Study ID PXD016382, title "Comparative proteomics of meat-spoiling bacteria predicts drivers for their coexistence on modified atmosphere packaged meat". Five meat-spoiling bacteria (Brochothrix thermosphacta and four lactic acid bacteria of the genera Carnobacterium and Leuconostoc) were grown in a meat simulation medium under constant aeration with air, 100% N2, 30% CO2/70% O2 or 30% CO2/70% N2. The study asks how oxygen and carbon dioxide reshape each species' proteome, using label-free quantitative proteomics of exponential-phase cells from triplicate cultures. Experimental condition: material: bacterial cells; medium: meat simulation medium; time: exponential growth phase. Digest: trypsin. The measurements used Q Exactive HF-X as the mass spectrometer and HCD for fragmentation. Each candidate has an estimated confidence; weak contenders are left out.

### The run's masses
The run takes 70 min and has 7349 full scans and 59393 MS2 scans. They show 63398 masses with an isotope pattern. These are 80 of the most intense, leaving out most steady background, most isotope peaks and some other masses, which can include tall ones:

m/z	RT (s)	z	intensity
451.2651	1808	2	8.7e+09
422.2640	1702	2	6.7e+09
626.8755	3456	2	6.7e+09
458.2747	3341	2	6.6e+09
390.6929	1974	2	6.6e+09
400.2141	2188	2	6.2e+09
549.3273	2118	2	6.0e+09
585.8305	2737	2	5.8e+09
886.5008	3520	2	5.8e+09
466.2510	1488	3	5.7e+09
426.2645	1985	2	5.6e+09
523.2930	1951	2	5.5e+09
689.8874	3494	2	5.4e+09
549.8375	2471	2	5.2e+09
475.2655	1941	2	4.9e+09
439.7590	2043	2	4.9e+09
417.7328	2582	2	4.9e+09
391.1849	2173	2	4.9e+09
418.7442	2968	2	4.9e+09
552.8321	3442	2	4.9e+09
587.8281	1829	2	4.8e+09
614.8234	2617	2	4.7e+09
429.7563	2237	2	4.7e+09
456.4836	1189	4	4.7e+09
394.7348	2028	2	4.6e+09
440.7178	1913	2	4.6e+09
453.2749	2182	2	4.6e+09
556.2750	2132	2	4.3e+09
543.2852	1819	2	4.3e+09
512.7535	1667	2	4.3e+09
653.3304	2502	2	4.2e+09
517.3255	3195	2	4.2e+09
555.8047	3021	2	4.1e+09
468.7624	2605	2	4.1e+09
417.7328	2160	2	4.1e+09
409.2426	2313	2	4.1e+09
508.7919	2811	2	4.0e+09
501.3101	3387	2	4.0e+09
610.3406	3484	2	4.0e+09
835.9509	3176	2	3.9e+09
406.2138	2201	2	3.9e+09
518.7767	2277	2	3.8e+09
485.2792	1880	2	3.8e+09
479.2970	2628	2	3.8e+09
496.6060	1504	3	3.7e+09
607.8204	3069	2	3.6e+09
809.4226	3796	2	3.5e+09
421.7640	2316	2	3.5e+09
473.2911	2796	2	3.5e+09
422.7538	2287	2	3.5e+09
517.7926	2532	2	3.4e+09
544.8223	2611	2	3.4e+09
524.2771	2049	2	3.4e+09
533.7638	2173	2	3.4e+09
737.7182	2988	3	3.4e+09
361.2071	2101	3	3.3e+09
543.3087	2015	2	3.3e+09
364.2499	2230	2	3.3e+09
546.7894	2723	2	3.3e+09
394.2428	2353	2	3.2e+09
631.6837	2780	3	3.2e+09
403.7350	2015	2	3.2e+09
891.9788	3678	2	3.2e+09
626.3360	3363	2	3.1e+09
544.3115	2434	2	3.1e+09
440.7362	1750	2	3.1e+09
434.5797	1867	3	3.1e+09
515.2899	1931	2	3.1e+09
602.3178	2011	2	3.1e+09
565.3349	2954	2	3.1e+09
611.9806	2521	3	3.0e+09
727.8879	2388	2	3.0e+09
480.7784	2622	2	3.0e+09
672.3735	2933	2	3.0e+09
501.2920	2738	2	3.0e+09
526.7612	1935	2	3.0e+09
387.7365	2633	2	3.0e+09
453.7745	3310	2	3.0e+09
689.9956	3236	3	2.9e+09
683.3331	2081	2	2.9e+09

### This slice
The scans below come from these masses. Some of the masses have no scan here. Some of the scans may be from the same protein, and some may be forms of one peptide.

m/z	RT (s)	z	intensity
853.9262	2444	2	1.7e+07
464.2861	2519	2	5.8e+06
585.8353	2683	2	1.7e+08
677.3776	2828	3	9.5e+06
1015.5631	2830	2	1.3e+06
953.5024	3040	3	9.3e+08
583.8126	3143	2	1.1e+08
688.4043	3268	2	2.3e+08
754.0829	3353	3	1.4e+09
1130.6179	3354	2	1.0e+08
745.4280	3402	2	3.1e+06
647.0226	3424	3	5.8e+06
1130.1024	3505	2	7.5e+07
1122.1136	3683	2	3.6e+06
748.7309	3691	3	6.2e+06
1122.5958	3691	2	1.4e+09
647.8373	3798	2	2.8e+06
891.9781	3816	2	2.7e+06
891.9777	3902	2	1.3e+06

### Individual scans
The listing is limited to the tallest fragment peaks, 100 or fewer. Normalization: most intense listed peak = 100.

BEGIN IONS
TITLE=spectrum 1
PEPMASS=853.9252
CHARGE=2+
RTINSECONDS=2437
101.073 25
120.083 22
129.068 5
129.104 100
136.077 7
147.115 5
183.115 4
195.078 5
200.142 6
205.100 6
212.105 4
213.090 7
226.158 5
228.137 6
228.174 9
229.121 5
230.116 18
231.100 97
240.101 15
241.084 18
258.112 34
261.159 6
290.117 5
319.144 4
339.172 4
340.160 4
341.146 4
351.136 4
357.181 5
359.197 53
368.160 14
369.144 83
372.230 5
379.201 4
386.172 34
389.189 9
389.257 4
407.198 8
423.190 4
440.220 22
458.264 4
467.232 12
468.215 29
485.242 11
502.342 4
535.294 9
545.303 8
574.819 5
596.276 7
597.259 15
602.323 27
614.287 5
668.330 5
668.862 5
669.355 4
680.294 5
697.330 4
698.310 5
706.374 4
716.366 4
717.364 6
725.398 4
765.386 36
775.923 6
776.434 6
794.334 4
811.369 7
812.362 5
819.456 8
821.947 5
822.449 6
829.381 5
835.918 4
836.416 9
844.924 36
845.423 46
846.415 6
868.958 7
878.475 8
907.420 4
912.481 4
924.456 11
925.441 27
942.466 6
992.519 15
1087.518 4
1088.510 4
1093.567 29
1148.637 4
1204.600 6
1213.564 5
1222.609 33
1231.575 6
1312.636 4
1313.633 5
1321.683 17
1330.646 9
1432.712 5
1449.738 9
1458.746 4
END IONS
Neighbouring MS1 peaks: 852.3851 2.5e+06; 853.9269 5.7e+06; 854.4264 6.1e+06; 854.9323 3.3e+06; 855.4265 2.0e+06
Plausible peptides:
- QEQVETNIYGSVKPD, 0.99
Interpreted peaks:
101.073  a1
136.077  imm Y
200.142  internal QV-CO
213.090  y2-H2O
226.158  internal KP
228.137  internal QV
228.174  internal VK
229.121  internal VE
230.116  a2
231.100  y2
240.101  b2-H2O
241.084  b2-NH3
258.112  b2
339.172  internal EQV-H2O
357.181  internal EQV
359.197  y3
368.160  b3-H2O
369.144  b3-NH3
372.230  internal GSVK
386.172  b3
407.198  internal YGSV
458.264  y4
467.232  b4-H2O
468.215  b4-NH3
485.242  b4
545.303  y5
596.276  b5-H2O
597.259  b5-NH3
602.323  y6
614.287  b5
697.330  b6-H2O
698.310  b6-NH3
716.366  y13-H2O++
765.386  y7
811.369  b7-H2O
829.381  b7
844.924  parent-H2O++
845.423  parent-H2O++ M+1
878.475  y8
924.456  b8-H2O
925.441  b8-NH3
942.466  b8
992.519  y9
1087.518  b9-H2O
1088.510  b9-NH3
1093.567  y10
1204.600  y11-H2O
1222.609  y11
1231.575  b11-H2O
1321.683  y12
1330.646  b12-H2O
1432.712  y13-NH3
1449.738  y13
1458.746  b13-H2O

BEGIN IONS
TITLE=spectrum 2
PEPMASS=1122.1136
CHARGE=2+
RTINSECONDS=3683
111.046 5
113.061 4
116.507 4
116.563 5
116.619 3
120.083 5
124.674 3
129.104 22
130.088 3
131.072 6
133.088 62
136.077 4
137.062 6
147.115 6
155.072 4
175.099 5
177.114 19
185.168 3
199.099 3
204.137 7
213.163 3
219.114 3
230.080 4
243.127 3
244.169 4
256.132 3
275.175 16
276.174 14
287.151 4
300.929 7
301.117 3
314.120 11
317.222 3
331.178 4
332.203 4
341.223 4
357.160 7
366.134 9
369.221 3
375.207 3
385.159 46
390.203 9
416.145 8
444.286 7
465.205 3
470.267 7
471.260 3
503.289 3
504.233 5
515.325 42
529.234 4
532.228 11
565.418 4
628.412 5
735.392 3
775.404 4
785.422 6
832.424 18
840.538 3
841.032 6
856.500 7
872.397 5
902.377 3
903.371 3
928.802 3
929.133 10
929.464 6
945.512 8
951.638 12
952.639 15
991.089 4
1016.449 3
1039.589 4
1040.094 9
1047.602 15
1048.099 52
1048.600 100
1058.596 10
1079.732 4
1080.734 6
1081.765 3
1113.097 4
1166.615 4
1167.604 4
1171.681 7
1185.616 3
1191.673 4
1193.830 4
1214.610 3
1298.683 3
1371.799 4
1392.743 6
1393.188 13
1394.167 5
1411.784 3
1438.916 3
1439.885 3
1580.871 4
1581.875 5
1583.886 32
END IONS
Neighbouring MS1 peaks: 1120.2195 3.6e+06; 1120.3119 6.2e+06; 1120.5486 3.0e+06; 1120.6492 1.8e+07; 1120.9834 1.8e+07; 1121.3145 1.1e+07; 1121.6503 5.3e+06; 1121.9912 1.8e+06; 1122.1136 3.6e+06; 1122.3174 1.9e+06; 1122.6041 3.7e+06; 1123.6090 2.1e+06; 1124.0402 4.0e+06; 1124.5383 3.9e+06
Plausible peptides:
- (-17.03)-QMAAFKPDTVILLGGGSALDAGK, 0.90
Interpreted peaks:
120.083  imm F
129.104  y1-H2O
130.088  y1-NH3
147.115  y1
204.137  y2
275.175  y3
314.120  b3
341.223  internal LLGG
385.159  b4
390.203  y4
503.289  y5
504.233  a5
532.228  b5
775.404  y9
832.424  y10
856.500  y18++
945.512  y11
1058.596  y12
1113.097  parent-H2O++
1167.604  b11-H2O
1171.681  y13
1185.616  b11
1371.799  y15
1411.784  b13
1583.886  y17

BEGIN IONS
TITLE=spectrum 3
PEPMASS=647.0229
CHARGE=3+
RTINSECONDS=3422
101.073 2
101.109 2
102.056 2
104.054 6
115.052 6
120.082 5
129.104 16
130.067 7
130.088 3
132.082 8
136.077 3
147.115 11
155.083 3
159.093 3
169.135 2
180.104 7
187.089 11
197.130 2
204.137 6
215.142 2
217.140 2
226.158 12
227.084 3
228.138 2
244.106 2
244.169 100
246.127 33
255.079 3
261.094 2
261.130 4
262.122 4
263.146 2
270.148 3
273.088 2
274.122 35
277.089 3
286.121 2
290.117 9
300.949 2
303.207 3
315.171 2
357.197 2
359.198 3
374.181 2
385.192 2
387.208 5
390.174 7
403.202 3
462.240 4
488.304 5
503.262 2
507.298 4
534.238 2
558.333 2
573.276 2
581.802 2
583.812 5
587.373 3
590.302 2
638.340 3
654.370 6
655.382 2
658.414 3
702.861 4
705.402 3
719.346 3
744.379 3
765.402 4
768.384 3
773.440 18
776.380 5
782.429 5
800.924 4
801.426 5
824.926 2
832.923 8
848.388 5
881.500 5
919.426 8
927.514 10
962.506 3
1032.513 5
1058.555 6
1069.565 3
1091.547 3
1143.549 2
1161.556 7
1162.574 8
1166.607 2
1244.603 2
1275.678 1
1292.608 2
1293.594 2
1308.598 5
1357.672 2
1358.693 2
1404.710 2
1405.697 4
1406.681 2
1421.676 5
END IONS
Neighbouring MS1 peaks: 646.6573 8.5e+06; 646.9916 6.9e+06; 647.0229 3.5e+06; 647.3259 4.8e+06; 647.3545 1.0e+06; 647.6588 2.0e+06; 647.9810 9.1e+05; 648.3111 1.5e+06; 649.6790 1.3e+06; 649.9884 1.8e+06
Plausible peptides:
- RAFIVADPGMVQFGFVGK, 0.99
Interpreted peaks:
101.073  imm Q
101.109  imm K
104.054  imm M
120.082  imm F
129.104  y1-H2O
130.088  y1-NH3
147.115  y1
204.137  y2
303.207  y3
385.192  internal PGMV
488.304  b4
507.298  y5
583.812  y11++
587.373  b5
654.370  y6
658.414  b6
765.402  y7-NH3
773.440  b7
782.429  y7
881.500  y8
927.514  b9
1058.555  b10
1069.565  y10
1166.607  y11
Another precursor seems to contribute: SWLM(+15.99)ELAEEQFAKDPK, charge 3, m/z 646.66; its peaks: y2 244.169, b2 274.122, y3 359.198, b3 387.208, y5 558.333, y6 705.402, y8 962.506, y9 1091.547, y11 1275.678, y12 1404.710

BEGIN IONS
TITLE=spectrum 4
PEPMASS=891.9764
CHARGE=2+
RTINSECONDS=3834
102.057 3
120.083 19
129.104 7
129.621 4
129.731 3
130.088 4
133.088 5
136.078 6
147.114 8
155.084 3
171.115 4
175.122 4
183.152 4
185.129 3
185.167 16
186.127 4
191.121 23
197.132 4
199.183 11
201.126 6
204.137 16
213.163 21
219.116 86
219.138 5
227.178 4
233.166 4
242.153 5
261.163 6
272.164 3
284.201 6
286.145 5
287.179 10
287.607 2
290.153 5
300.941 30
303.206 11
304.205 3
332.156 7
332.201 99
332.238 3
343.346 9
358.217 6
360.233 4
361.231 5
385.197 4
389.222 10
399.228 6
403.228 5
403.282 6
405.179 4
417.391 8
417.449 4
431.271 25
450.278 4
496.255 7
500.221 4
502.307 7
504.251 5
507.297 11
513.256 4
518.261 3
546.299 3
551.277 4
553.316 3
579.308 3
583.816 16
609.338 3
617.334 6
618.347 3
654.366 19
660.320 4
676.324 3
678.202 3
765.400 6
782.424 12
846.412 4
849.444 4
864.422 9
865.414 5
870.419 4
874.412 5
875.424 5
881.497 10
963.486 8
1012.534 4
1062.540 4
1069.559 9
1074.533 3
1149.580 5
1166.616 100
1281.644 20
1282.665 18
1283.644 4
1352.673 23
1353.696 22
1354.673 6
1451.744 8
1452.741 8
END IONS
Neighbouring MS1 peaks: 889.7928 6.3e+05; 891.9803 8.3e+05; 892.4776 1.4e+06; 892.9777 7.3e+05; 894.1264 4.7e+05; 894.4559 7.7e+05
Relative to scan 3, this peptide measures about 156.11 Da lighter. Shared peaks include scan 3's y3, y5, y6, y7, y8, y10, y11 and y11++. Shifted by that mass: that scan's b4 to 332.201 (b3 here), b5 to 431.271 (b4 here), b6 to 502.307 (b5 here), b7 to 617.334 (b6 here).
Plausible peptides:
- AFIVADPGMVQFGFVGK, 0.99
Interpreted peaks:
120.083  imm F
129.104  y1-H2O
130.088  y1-NH3
147.114  y1
155.084  internal PG
171.115  internal VA
185.167  internal IV-CO
186.127  y2-H2O
191.121  a2
204.137  y2
213.163  internal IV
219.116  b2
233.166  internal FI-CO
261.163  internal FI
284.201  internal IVA
286.145  internal VAD
303.206  y3
304.205  a3
332.201  b3
360.233  internal FIV
385.197  internal PGMV
399.228  internal IVAD
431.271  b4
450.278  y4
502.307  b5
507.297  y5
513.256  internal PGMVQ
583.816  y11++
617.334  b6
654.366  y6
660.320  internal PGMVQF
765.400  y7-NH3
782.424  y7
881.497  y8
1012.534  y9
1069.559  y10
1149.580  y11-NH3
1166.616  y11
1281.644  y12
1352.673  y13
1451.744  y14
1452.741  y14 M+1

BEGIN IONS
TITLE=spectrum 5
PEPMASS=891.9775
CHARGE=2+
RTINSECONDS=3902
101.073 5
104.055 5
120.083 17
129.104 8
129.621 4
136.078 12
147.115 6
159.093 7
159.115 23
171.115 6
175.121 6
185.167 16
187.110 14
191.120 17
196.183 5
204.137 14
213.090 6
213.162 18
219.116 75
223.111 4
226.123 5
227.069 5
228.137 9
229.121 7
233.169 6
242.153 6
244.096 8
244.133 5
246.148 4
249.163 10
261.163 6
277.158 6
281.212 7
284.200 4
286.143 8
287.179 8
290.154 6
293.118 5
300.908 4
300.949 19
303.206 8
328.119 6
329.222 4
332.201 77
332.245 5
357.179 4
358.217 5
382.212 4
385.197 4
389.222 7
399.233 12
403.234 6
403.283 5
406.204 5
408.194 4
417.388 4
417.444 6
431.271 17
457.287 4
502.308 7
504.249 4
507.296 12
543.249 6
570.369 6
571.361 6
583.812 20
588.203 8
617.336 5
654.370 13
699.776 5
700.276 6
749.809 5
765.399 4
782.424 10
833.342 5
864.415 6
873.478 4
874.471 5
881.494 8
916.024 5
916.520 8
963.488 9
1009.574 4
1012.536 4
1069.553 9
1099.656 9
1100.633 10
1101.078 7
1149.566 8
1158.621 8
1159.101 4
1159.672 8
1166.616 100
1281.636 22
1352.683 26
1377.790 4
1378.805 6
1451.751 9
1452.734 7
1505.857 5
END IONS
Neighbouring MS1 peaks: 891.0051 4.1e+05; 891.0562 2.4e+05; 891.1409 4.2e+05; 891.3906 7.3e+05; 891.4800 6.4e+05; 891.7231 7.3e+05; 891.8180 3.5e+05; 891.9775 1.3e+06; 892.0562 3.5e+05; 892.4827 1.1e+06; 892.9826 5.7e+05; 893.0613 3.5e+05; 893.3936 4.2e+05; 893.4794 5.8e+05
Same precursor as scan 4. Recurring here: that scan's y8, y9, y10, y11, y11++, y12, y13 and y14.
Plausible peptides:
- AFIVADPGMVQFGFVGK, 0.99
Interpreted peaks:
101.073  imm Q
104.055  imm M
120.083  imm F
129.104  y1-H2O
147.115  y1
171.115  internal VA
185.167  internal IV-CO
187.110  y2-NH3
191.120  a2
204.137  y2
213.090  internal DP
213.162  internal IV
219.116  b2
228.137  internal VQ
233.169  internal FI-CO
261.163  internal FI
284.200  internal IVA
286.143  internal VAD
303.206  y3
332.201  b3
385.197  internal PGMV
431.271  b4
502.308  b5
507.296  y5
583.812  y11++
617.336  b6
654.370  y6
765.399  y7-NH3
782.424  y7
881.494  y8
1012.536  y9
1069.553  y10
1166.616  y11
1281.636  y12
1352.683  y13
1451.751  y14

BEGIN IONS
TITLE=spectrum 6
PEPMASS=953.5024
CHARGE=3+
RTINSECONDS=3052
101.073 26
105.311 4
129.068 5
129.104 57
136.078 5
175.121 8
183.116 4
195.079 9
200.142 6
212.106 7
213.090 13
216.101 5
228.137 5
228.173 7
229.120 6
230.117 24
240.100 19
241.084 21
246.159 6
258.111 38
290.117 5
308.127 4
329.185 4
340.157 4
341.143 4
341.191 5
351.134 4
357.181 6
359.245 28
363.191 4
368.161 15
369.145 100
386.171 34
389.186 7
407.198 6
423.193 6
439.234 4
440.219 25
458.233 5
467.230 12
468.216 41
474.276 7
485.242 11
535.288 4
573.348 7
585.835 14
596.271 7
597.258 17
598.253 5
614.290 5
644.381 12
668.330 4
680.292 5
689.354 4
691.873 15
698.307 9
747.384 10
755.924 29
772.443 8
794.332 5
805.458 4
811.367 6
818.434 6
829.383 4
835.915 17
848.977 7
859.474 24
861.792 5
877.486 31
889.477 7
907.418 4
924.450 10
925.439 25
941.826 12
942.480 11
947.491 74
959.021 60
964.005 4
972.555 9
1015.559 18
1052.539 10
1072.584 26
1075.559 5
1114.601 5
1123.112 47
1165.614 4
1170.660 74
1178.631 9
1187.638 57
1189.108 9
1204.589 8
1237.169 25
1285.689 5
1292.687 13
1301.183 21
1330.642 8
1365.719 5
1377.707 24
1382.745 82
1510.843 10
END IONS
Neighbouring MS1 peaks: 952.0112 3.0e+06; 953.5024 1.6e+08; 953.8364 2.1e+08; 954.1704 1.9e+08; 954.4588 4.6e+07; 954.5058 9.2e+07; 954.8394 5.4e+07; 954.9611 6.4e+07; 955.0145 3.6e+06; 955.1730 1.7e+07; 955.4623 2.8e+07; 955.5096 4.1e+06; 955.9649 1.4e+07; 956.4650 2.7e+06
Compared with scan 1, the neutral mass is about 1151.65 Da heavier. The peaks in common include that scan's b2, b3, b4, b5 and b7. Moved by the same mass: scan 1's y2 to 1382.745 (y13 here), y3 to 1510.843 (y14 here).
Plausible peptides:
- QEQVETNIYGSVKPDPTLSQAVDIAR, 0.99
Interpreted peaks:
101.073  a1
136.078  imm Y
175.121  y1
200.142  internal QV-CO
213.090  internal PD
216.101  internal TN
228.137  internal QV
228.173  internal VK
229.120  internal VE
230.117  a2
240.100  b2-H2O
241.084  b2-NH3
246.159  y2
258.111  b2
290.117  internal YGS-H2O
308.127  internal YGS
329.185  internal TNI
357.181  internal EQV
359.245  y3
368.161  b3-H2O
369.145  b3-NH3
386.171  b3
407.198  internal YGSV
458.233  internal QVET
467.230  b4-H2O
468.216  b4-NH3
474.276  y4
485.242  b4
573.348  y5
585.835  y11++
596.271  b5-H2O
597.258  b5-NH3
614.290  b5
644.381  y6
691.873  y13++
698.307  b6-NH3
755.924  y14++
772.443  y7
805.458  y15++
811.367  b7-H2O
829.383  b7
835.915  b15-H2O++
848.977  y16++
859.474  y8
877.486  y17++
924.450  b8-H2O
925.439  b8-NH3
947.491  parent-H2O+++
959.021  y18++
972.555  y9
1015.559  y19++
1072.584  y20++
1114.601  y21-NH3++
1123.112  y21++
1170.660  y11
1178.631  y22-H2O++
1187.638  y22++
1237.169  y23++
1285.689  y12
1292.687  y24-NH3++
1330.642  b12-H2O
1365.719  y25++
1382.745  y13
1510.843  y14
Another precursor seems to contribute: AEDTNPDLYAAVDAVSEK, charge 2, m/z 954.46; its peaks: y3 363.191, y8 818.434, y9 889.477, y10 1052.539, y13 1377.707

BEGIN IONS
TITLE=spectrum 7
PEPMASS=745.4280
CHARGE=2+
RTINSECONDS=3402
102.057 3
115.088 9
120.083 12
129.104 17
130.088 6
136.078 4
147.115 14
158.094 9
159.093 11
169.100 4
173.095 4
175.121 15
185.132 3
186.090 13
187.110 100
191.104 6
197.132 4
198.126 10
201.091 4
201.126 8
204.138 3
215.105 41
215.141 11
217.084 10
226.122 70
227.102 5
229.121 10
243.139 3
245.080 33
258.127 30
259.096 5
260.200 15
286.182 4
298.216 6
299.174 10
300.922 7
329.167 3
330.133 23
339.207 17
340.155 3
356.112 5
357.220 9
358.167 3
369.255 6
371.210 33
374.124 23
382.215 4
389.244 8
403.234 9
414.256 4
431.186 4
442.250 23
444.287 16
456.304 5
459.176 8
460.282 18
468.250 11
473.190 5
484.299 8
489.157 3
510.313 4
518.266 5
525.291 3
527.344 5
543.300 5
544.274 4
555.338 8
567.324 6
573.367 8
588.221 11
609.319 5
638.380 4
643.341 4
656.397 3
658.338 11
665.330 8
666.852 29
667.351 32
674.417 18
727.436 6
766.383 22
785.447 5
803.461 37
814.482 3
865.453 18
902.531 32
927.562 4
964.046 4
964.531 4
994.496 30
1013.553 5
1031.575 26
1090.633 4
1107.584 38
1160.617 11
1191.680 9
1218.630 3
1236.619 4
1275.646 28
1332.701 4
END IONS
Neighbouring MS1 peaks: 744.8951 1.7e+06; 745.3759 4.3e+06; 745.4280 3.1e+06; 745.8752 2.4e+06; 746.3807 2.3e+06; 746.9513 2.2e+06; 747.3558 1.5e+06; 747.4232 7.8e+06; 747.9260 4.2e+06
Plausible peptides:
- NAITYLQELPSIK, 0.90
Interpreted peaks:
102.057  imm E
129.104  y1-H2O
130.088  y1-NH3
136.078  imm Y
147.115  y1
158.094  a2
186.090  b2
260.200  y2
299.174  b3
382.215  b4-H2O
444.287  y4
814.482  y7
927.562  y8
1090.633  y9
1191.680  y10

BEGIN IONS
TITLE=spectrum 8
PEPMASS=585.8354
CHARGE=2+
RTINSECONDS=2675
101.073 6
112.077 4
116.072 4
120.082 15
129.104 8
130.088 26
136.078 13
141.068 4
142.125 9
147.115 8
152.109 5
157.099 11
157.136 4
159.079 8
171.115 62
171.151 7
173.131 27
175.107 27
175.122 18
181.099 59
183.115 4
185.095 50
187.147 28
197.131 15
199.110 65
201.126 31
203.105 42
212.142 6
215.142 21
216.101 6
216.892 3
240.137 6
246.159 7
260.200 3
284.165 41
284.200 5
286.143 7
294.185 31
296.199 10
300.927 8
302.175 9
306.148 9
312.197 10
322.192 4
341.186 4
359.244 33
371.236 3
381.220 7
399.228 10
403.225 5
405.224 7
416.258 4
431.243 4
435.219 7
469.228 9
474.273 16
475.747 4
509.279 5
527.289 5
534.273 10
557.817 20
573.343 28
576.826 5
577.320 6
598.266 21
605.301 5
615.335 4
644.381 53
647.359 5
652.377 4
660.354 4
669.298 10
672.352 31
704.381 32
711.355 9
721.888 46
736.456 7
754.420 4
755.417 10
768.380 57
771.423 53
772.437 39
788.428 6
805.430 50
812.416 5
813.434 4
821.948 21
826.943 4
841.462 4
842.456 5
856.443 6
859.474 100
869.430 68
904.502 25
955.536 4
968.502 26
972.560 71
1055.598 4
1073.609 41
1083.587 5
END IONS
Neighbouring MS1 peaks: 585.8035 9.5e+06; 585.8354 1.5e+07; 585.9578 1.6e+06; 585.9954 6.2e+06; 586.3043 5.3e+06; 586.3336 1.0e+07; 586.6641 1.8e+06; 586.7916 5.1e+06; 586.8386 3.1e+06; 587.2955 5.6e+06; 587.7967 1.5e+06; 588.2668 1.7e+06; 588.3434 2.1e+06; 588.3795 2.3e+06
Compared with scan 6, this peptide measures about 1687.83 Da lighter. Recurring here: that scan's y2, y3, y4, y5, y6, y7, y8 and y9.
Plausible peptides:
- PTLSQAVDIAR, 0.99
Interpreted peaks:
101.073  imm Q
171.115  a2
175.122  y1
181.099  b2-H2O
199.110  b2
246.159  y2
284.165  internal TLS-H2O
284.200  a3
286.143  internal AVD
294.185  b3-H2O
302.175  internal TLS
312.197  b3
359.244  y3
371.236  a4
381.220  b4-H2O
399.228  b4
474.273  y4
509.279  b5-H2O
527.289  b5
573.343  y5
576.826  parent-H2O++
577.320  parent-NH3++
644.381  y6
755.417  y7-NH3
772.437  y7
841.462  y8-H2O
859.474  y8
955.536  y9-NH3
972.560  y9
1055.598  y10-H2O
1073.609  y10

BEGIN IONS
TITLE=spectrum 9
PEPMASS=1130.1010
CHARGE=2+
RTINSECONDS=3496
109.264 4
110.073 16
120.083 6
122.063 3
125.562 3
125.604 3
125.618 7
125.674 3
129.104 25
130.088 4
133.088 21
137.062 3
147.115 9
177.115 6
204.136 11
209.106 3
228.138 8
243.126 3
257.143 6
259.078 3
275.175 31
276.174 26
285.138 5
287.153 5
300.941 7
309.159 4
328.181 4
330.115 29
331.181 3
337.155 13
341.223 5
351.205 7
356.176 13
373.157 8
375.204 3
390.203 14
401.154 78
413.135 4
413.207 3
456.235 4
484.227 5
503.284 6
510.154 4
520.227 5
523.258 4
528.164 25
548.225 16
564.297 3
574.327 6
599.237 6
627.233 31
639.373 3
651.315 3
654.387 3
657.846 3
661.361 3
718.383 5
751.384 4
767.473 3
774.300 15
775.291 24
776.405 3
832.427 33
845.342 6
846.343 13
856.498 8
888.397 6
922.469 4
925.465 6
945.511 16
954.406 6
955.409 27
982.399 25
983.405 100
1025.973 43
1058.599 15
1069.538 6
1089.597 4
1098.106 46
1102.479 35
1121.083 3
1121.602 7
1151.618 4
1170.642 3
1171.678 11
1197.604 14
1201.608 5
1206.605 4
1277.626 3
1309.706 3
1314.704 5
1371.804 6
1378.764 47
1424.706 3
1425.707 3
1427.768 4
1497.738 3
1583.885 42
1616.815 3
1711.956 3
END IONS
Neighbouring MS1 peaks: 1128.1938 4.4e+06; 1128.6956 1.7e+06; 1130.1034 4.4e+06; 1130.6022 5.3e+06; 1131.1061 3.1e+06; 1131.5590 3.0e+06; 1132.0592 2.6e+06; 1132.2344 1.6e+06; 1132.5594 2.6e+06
Compared with scan 2, the neutral mass is about 15.97 Da heavier. Shared peaks include that scan's y5, y10, y11, y12, y13, y15, y17 and y18++. Shifted by that mass: scan 2's b11 to 1201.608, b13 to 1427.768.
Plausible peptides:
- (-17.03)-QM(+15.99)AAFKPDTVILLGGGSALDAGK, 0.99
Interpreted peaks:
120.083  imm F
129.104  y1-H2O
130.088  y1-NH3
147.115  y1
204.136  y2
228.138  internal LGG
259.078  b2
275.175  y3
330.115  b3
337.155  b4-CH4SO
341.223  internal LLGG
373.157  a4
390.203  y4
401.154  b4
413.207  internal PDTV
484.227  b5-CH4SO
503.284  y5
520.227  a5
548.225  b5
574.327  y6
657.846  b12++
661.361  y7
718.383  y8
832.427  y10
856.498  y18++
888.397  b8
945.511  y11
1058.599  y12
1098.106  parent-CH4SO++
1171.678  y13
1201.608  b11
1314.704  b12
1371.804  y15
1427.768  b13
1583.885  y17

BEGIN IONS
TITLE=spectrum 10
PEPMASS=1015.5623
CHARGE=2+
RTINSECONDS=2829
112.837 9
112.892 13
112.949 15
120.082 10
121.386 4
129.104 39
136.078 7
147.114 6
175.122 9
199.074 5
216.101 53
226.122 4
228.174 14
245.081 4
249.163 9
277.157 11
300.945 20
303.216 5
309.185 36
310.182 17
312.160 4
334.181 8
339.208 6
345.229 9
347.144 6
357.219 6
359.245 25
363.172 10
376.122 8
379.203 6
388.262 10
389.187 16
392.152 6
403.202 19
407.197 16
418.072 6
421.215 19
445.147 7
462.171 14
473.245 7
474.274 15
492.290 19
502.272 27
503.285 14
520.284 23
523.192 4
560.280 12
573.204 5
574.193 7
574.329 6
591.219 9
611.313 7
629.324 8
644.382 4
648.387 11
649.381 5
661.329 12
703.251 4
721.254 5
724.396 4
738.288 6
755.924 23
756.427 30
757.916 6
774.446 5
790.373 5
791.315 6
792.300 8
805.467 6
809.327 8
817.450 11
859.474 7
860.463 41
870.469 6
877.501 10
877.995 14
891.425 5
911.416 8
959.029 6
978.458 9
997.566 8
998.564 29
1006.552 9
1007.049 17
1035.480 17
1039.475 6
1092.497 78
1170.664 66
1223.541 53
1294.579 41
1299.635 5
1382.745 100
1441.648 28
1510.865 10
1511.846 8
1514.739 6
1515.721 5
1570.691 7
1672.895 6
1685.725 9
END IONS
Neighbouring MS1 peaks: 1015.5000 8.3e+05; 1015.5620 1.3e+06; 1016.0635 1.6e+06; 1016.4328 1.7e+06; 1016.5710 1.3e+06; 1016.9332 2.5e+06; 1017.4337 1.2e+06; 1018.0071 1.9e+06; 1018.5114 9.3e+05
Against scan 6, this peptide measures about 828.38 Da lighter. The peaks in common include that scan's y4, y6, y8, y11, y13, y14++, y15++ and y18++.
Plausible peptides:
- IYGSVKPDPTLSQAVDIAR, 0.99
Interpreted peaks:
136.078  imm Y
175.122  y1
249.163  a2
277.157  b2
334.181  b3
359.245  y3
403.202  b4-H2O
407.197  internal YGSV
421.215  b4
474.274  y4
492.290  a5
502.272  b5-H2O
520.284  b5
611.313  internal PDPTLS
644.382  y6
648.387  b6
755.924  y14++
756.427  y14++ M+1
805.467  y15++
859.474  y8
860.463  b8
959.029  y18++
1006.552  parent-H2O++
1007.049  parent-NH3++
1170.664  y11
1382.745  y13

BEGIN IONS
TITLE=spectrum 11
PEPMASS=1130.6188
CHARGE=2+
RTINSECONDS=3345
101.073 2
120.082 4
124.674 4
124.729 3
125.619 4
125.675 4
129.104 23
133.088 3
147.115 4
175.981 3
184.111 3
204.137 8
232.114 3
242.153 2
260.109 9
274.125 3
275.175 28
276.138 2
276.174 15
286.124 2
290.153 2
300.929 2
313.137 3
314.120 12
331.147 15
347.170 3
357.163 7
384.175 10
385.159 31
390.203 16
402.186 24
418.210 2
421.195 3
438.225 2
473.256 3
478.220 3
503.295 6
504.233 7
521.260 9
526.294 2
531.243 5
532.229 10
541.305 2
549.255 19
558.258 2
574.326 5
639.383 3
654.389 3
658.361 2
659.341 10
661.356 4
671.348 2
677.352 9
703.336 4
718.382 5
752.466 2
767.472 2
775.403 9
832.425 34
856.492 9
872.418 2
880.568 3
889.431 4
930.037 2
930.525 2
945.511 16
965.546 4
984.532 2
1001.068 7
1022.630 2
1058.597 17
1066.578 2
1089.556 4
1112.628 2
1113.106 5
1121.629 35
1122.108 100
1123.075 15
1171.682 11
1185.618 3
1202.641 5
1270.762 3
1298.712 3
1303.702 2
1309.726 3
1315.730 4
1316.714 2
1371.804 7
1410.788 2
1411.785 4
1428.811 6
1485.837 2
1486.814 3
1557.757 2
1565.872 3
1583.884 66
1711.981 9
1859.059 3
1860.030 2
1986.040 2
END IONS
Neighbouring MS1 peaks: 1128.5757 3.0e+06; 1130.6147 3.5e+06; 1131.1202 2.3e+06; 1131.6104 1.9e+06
Relative to scan 2, the neutral mass is about 17.01 Da heavier. Recurring here: scan 2's y9, y10, y11, y12, y13, y15, y17 and y18++. Moved by the same mass: that scan's b11 to 1202.641, b13 to 1428.811.
Plausible peptides:
- QMAAFKPDTVILLGGGSALDAGK, 0.99
Interpreted peaks:
101.073  a1
120.082  imm F
129.104  y1-H2O
147.115  y1
204.137  y2
232.114  a2
260.109  b2
274.125  internal MAA
275.175  y3
276.174  internal FK
290.153  internal AAF
313.137  b3-H2O
314.120  b3-NH3
331.147  b3
384.175  b4-H2O
385.159  b4-NH3
390.203  y4
402.186  b4
421.195  internal MAAF
473.256  y11++
521.260  a5
526.294  internal PDTVI
531.243  b5-H2O
532.229  b5-NH3
549.255  b5
574.326  y6
639.383  internal PDTVIL
658.361  b12++
659.341  b6-H2O
661.356  y7
677.352  b6
718.382  y8
775.403  y9
832.425  y10
856.492  y18++
889.431  b8
930.037  y19++
945.511  y11
965.546  y20++
984.532  b20-H2O++
1001.068  y21++
1058.597  y12
1066.578  y22++
1089.556  b10
1122.108  parent-NH3++
1171.682  y13
1185.618  b11-NH3
1202.641  b11
1270.762  y14
1315.730  b12
1371.804  y15
1410.788  b13-H2O
1411.785  b13-NH3
1428.811  b13
1485.837  b14
1565.872  y17-H2O
1583.884  y17
1711.981  y18
1859.059  y19

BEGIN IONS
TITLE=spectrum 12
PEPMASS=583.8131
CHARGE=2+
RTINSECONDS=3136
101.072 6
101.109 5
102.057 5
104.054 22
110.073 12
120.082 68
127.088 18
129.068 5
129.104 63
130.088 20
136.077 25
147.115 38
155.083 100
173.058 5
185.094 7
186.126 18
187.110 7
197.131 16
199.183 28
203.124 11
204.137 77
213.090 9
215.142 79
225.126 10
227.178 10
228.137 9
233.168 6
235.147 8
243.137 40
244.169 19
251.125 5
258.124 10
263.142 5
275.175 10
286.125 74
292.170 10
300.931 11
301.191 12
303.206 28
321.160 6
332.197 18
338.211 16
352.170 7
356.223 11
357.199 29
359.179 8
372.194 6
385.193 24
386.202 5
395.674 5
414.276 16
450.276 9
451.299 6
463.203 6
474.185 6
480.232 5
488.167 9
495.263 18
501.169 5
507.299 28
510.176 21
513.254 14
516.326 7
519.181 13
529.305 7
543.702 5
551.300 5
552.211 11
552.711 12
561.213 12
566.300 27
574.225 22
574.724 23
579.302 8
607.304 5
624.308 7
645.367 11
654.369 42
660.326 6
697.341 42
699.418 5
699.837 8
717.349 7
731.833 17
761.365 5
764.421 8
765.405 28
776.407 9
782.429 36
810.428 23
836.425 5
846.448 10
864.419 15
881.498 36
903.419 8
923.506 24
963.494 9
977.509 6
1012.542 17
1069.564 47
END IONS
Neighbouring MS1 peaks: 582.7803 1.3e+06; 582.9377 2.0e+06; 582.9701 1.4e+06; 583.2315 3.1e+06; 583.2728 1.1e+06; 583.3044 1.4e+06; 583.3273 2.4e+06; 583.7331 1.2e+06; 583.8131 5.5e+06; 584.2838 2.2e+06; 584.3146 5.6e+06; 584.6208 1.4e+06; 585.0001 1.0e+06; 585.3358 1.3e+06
Compared with scan 4, the neutral mass is about 616.33 Da lighter. Recurring here: scan 4's y3, y4, y5, y6, y7, y8, y9 and y10.
Plausible peptides:
- PGMVQFGFVGK, 0.99
Interpreted peaks:
101.072  imm Q
101.109  imm K
104.054  imm M
120.082  imm F
127.088  a2
129.104  y1-H2O
130.088  y1-NH3
147.115  y1
155.083  b2
186.126  y2-H2O
187.110  y2-NH3
204.137  y2
228.137  internal VQ
286.125  b3
303.206  y3
352.170  internal FGF
357.199  a4
359.179  internal MVQ
385.193  b4
450.276  y4
480.232  internal QFGF
507.299  y5
513.254  b5
654.369  y6
660.326  b6
717.349  b7
765.405  y7-NH3
782.429  y7
836.425  a8
864.419  b8
881.498  y8
963.494  b9
1012.542  y9
1069.564  y10

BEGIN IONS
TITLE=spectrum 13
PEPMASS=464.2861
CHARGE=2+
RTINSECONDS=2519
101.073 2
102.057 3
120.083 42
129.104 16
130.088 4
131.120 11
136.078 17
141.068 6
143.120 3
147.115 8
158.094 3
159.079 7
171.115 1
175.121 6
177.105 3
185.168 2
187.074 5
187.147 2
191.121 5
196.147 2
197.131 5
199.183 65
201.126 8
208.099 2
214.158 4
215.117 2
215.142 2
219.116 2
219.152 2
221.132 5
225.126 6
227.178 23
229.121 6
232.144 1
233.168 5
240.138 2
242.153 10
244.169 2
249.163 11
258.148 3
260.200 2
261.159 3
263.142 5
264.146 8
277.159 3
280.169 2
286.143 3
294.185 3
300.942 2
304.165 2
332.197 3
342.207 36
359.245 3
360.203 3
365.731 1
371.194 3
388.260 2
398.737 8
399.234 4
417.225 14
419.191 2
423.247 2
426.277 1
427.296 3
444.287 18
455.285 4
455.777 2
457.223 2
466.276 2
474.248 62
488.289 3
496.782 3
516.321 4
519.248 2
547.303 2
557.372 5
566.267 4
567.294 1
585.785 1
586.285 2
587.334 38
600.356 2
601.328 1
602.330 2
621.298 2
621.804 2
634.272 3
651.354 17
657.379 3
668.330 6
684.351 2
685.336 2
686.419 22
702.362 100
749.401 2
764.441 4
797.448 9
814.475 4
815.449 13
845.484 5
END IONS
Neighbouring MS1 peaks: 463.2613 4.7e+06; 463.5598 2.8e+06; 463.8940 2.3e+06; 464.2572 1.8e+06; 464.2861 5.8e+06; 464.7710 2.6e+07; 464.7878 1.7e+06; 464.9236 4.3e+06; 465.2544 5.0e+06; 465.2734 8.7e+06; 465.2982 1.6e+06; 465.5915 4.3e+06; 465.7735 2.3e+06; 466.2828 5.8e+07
Against scan 7, this peptide measures about 562.28 Da lighter. The peaks in common include that scan's y1, y2, y4 and y7.
Plausible peptides:
- LQELPSIK, 0.90
Interpreted peaks:
101.073  imm Q
102.057  imm E
129.104  y1-H2O
130.088  y1-NH3
147.115  y1
214.158  a2
225.126  b2-NH3
242.153  b2
260.200  y2
371.194  b3
398.737  y7-H2O++
426.277  y4-H2O
444.287  y4
466.276  b4-H2O
557.372  y5
686.419  y6
797.448  y7-NH3
814.475  y7

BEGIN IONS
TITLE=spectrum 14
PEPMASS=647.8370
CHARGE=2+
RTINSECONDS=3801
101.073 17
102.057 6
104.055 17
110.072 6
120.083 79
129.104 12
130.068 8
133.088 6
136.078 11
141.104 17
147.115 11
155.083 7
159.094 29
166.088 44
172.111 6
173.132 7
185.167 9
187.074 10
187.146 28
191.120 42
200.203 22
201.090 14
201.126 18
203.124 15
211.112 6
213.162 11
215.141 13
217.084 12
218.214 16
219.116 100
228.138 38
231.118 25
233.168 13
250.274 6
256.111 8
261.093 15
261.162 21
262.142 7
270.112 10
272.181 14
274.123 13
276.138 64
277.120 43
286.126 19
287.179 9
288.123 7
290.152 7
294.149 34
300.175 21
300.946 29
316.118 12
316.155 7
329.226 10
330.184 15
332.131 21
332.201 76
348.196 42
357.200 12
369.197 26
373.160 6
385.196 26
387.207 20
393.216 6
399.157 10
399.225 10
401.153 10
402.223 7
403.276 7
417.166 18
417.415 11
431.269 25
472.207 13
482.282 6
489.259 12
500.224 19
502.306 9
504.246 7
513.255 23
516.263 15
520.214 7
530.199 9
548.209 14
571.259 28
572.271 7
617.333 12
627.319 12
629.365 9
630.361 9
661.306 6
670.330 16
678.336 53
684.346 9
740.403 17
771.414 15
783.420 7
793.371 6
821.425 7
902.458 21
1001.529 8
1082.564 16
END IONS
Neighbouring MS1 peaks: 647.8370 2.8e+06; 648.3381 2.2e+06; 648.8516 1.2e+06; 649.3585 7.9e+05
Relative to scan 4, the neutral mass is about 488.28 Da lighter. The peaks in common include scan 4's b2, b3, b4, b5 and b6. Moved by the same mass: that scan's y6 to 166.088 (y1 here), y7 to 294.149 (y2 here), y8 to 393.216 (y3 here), y11 to 678.336 (y6 here), y12 to 793.371 (y7 here).
Plausible peptides:
- AFIVADPGMVQF, 0.99
Interpreted peaks:
101.073  imm Q
104.055  imm M
120.083  imm F
166.088  y1
191.120  a2
219.116  b2
270.112  internal DPG
276.138  y2-H2O
277.120  y2-NH3
286.126  internal PGM
294.149  y2
332.201  b3
385.196  internal PGMV
393.216  y3
401.153  internal DPGM
403.276  a4
431.269  b4
502.306  b5
513.255  internal PGMVQ
617.333  b6
661.306  y6-NH3
678.336  y6
771.414  b8
793.371  y7
902.458  b9
1001.529  b10

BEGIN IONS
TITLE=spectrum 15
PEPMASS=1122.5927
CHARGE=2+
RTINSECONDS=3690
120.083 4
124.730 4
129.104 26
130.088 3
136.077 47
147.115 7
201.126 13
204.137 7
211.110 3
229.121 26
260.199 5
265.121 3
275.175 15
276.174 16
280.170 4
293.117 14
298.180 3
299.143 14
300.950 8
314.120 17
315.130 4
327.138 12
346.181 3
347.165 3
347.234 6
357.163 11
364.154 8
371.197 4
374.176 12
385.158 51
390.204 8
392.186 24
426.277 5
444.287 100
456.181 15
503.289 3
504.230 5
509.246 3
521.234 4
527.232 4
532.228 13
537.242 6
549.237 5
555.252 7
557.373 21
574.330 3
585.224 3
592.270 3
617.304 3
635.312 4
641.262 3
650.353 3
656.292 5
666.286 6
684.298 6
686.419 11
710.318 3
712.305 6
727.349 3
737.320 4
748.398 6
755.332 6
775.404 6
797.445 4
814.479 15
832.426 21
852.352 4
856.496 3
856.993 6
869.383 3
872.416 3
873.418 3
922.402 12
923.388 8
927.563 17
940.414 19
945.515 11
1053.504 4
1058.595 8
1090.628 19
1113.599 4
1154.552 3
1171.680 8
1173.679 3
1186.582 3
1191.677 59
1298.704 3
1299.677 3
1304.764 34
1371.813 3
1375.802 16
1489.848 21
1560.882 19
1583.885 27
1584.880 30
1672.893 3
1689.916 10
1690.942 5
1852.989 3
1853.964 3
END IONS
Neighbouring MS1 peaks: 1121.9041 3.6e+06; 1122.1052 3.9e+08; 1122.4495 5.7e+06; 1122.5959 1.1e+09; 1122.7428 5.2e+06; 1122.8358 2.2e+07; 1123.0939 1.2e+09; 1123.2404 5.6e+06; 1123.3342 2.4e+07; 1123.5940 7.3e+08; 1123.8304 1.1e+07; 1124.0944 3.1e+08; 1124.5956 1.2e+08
Compared with scan 7, the neutral mass is about 754.33 Da heavier. Recurring here: scan 7's y1, y2, y4, y7, y8, y9 and y10. Moved by the same mass: scan 7's b2 to 940.414 (b8 here), b3 to 1053.504 (b9 here).
Plausible peptides:
- EVYYEANAITYLQELPSIK, 0.99
Interpreted peaks:
129.104  y1-H2O
130.088  y1-NH3
136.077  imm Y
147.115  y1
201.126  a2
211.110  b2-H2O
229.121  b2
260.199  y2
265.121  internal TY
280.170  internal LPS-H2O
293.117  internal YE
298.180  internal LPS
299.143  internal YY-CO
327.138  internal YY
347.234  y3
364.154  internal YEA
371.197  internal LQE
374.176  b3-H2O
392.186  b3
426.277  y4-H2O
444.287  y4
456.181  internal YYE
537.242  b4-H2O
555.252  b4
557.373  y5
666.286  b5-H2O
684.298  b5
686.419  y6
737.320  b6-H2O
755.332  b6
797.445  y7-NH3
814.479  y7
852.352  b7-NH3
869.383  b7
922.402  b8-H2O
923.388  b8-NH3
927.563  y8
940.414  b8
1053.504  b9
1090.628  y9
1154.552  b10
1191.677  y10
1304.764  y11
1375.802  y12
1489.848  y13
1560.882  y14
1672.893  y15-NH3
1689.916  y15
1852.989  y16

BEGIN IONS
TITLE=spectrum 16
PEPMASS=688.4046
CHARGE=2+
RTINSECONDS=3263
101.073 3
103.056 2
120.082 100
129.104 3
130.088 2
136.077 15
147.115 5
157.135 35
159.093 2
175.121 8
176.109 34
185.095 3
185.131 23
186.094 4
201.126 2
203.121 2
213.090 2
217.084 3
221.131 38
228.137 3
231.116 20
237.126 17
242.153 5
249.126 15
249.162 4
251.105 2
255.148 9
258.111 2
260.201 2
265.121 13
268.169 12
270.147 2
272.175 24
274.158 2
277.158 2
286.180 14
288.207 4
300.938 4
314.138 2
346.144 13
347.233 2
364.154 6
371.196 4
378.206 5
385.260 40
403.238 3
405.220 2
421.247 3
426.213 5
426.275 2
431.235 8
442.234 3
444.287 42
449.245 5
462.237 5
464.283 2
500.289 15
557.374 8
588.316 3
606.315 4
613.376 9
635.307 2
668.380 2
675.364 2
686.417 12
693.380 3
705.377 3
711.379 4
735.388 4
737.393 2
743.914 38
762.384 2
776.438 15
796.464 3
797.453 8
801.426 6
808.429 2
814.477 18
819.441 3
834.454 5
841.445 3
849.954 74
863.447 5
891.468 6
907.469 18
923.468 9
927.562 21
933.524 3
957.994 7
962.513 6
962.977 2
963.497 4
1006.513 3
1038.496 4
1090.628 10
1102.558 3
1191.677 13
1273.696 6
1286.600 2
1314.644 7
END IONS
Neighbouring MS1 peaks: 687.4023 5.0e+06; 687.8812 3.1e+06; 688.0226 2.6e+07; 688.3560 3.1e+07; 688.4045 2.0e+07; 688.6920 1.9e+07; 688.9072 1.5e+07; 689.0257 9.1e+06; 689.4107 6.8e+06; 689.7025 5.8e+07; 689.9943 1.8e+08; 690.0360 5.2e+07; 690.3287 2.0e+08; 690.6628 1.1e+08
Against scan 7, the neutral mass is about 114.05 Da lighter. Shared peaks include that scan's y1, y2, y4, y7, y8, y9 and y10. Shifted by that mass: scan 7's b3 to 185.131 (b2 here).
Plausible peptides:
- AITYLQELPSIK, 0.99
Interpreted peaks:
101.073  imm Q
129.104  y1-H2O
130.088  y1-NH3
136.077  imm Y
147.115  y1
157.135  a2
185.131  b2
260.201  y2
268.169  b3-H2O
286.180  b3
347.233  y3
371.196  internal LQE
378.206  internal ITY
405.220  internal YLQ
421.247  a4
426.275  y4-H2O
431.235  b4-H2O
444.287  y4
449.245  b4
464.283  y8++
557.374  y5
686.417  y6
796.464  y7-H2O
797.453  y7-NH3
801.426  b7-H2O
814.477  y7
819.441  b7
927.562  y8
1090.628  y9
1191.677  y10

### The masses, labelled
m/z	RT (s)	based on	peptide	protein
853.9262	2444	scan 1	QEQVETNIYGSVKPD	adhE
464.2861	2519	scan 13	LQELPSIK	adhE
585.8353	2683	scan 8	PTLSQAVDIAR	adhE
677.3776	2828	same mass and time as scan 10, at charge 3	IYGSVKPDPTLSQAVDIAR	adhE
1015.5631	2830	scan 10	IYGSVKPDPTLSQAVDIAR	adhE
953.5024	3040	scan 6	QEQVETNIYGSVKPDPTLSQAVDIAR	adhE
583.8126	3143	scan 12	PGMVQFGFVGK	adhE
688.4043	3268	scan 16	AITYLQELPSIK	adhE
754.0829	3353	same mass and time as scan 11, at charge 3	QMAAFKPDTVILLGGGSALDAGK	adhE
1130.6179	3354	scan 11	QMAAFKPDTVILLGGGSALDAGK	adhE
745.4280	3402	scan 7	NAITYLQELPSIK	adhE
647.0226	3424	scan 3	RAFIVADPGMVQFGFVGK	adhE
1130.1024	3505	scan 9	(-17.03)-QM(+15.99)AAFKPDTVILLGGGSALDAGK	adhE
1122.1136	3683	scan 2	(-17.03)-QMAAFKPDTVILLGGGSALDAGK	adhE
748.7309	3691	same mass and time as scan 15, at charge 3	EVYYEANAITYLQELPSIK	adhE
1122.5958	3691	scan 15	EVYYEANAITYLQELPSIK	adhE
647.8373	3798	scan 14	AFIVADPGMVQF	adhE
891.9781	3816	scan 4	AFIVADPGMVQFGFVGK	adhE
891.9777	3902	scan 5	AFIVADPGMVQFGFVGK	adhE

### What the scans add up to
- Scans 1, 2, 3, 4, 5, 6, 7, 8, 9, 10, 11, 12, 13, 14, 15 and 16: 13 peptides of Aldehyde-alcohol dehydrogenase (adhE, A0A9Q3SXY5). These scans cover residues 483-519 and 528-576 of its 900 residues.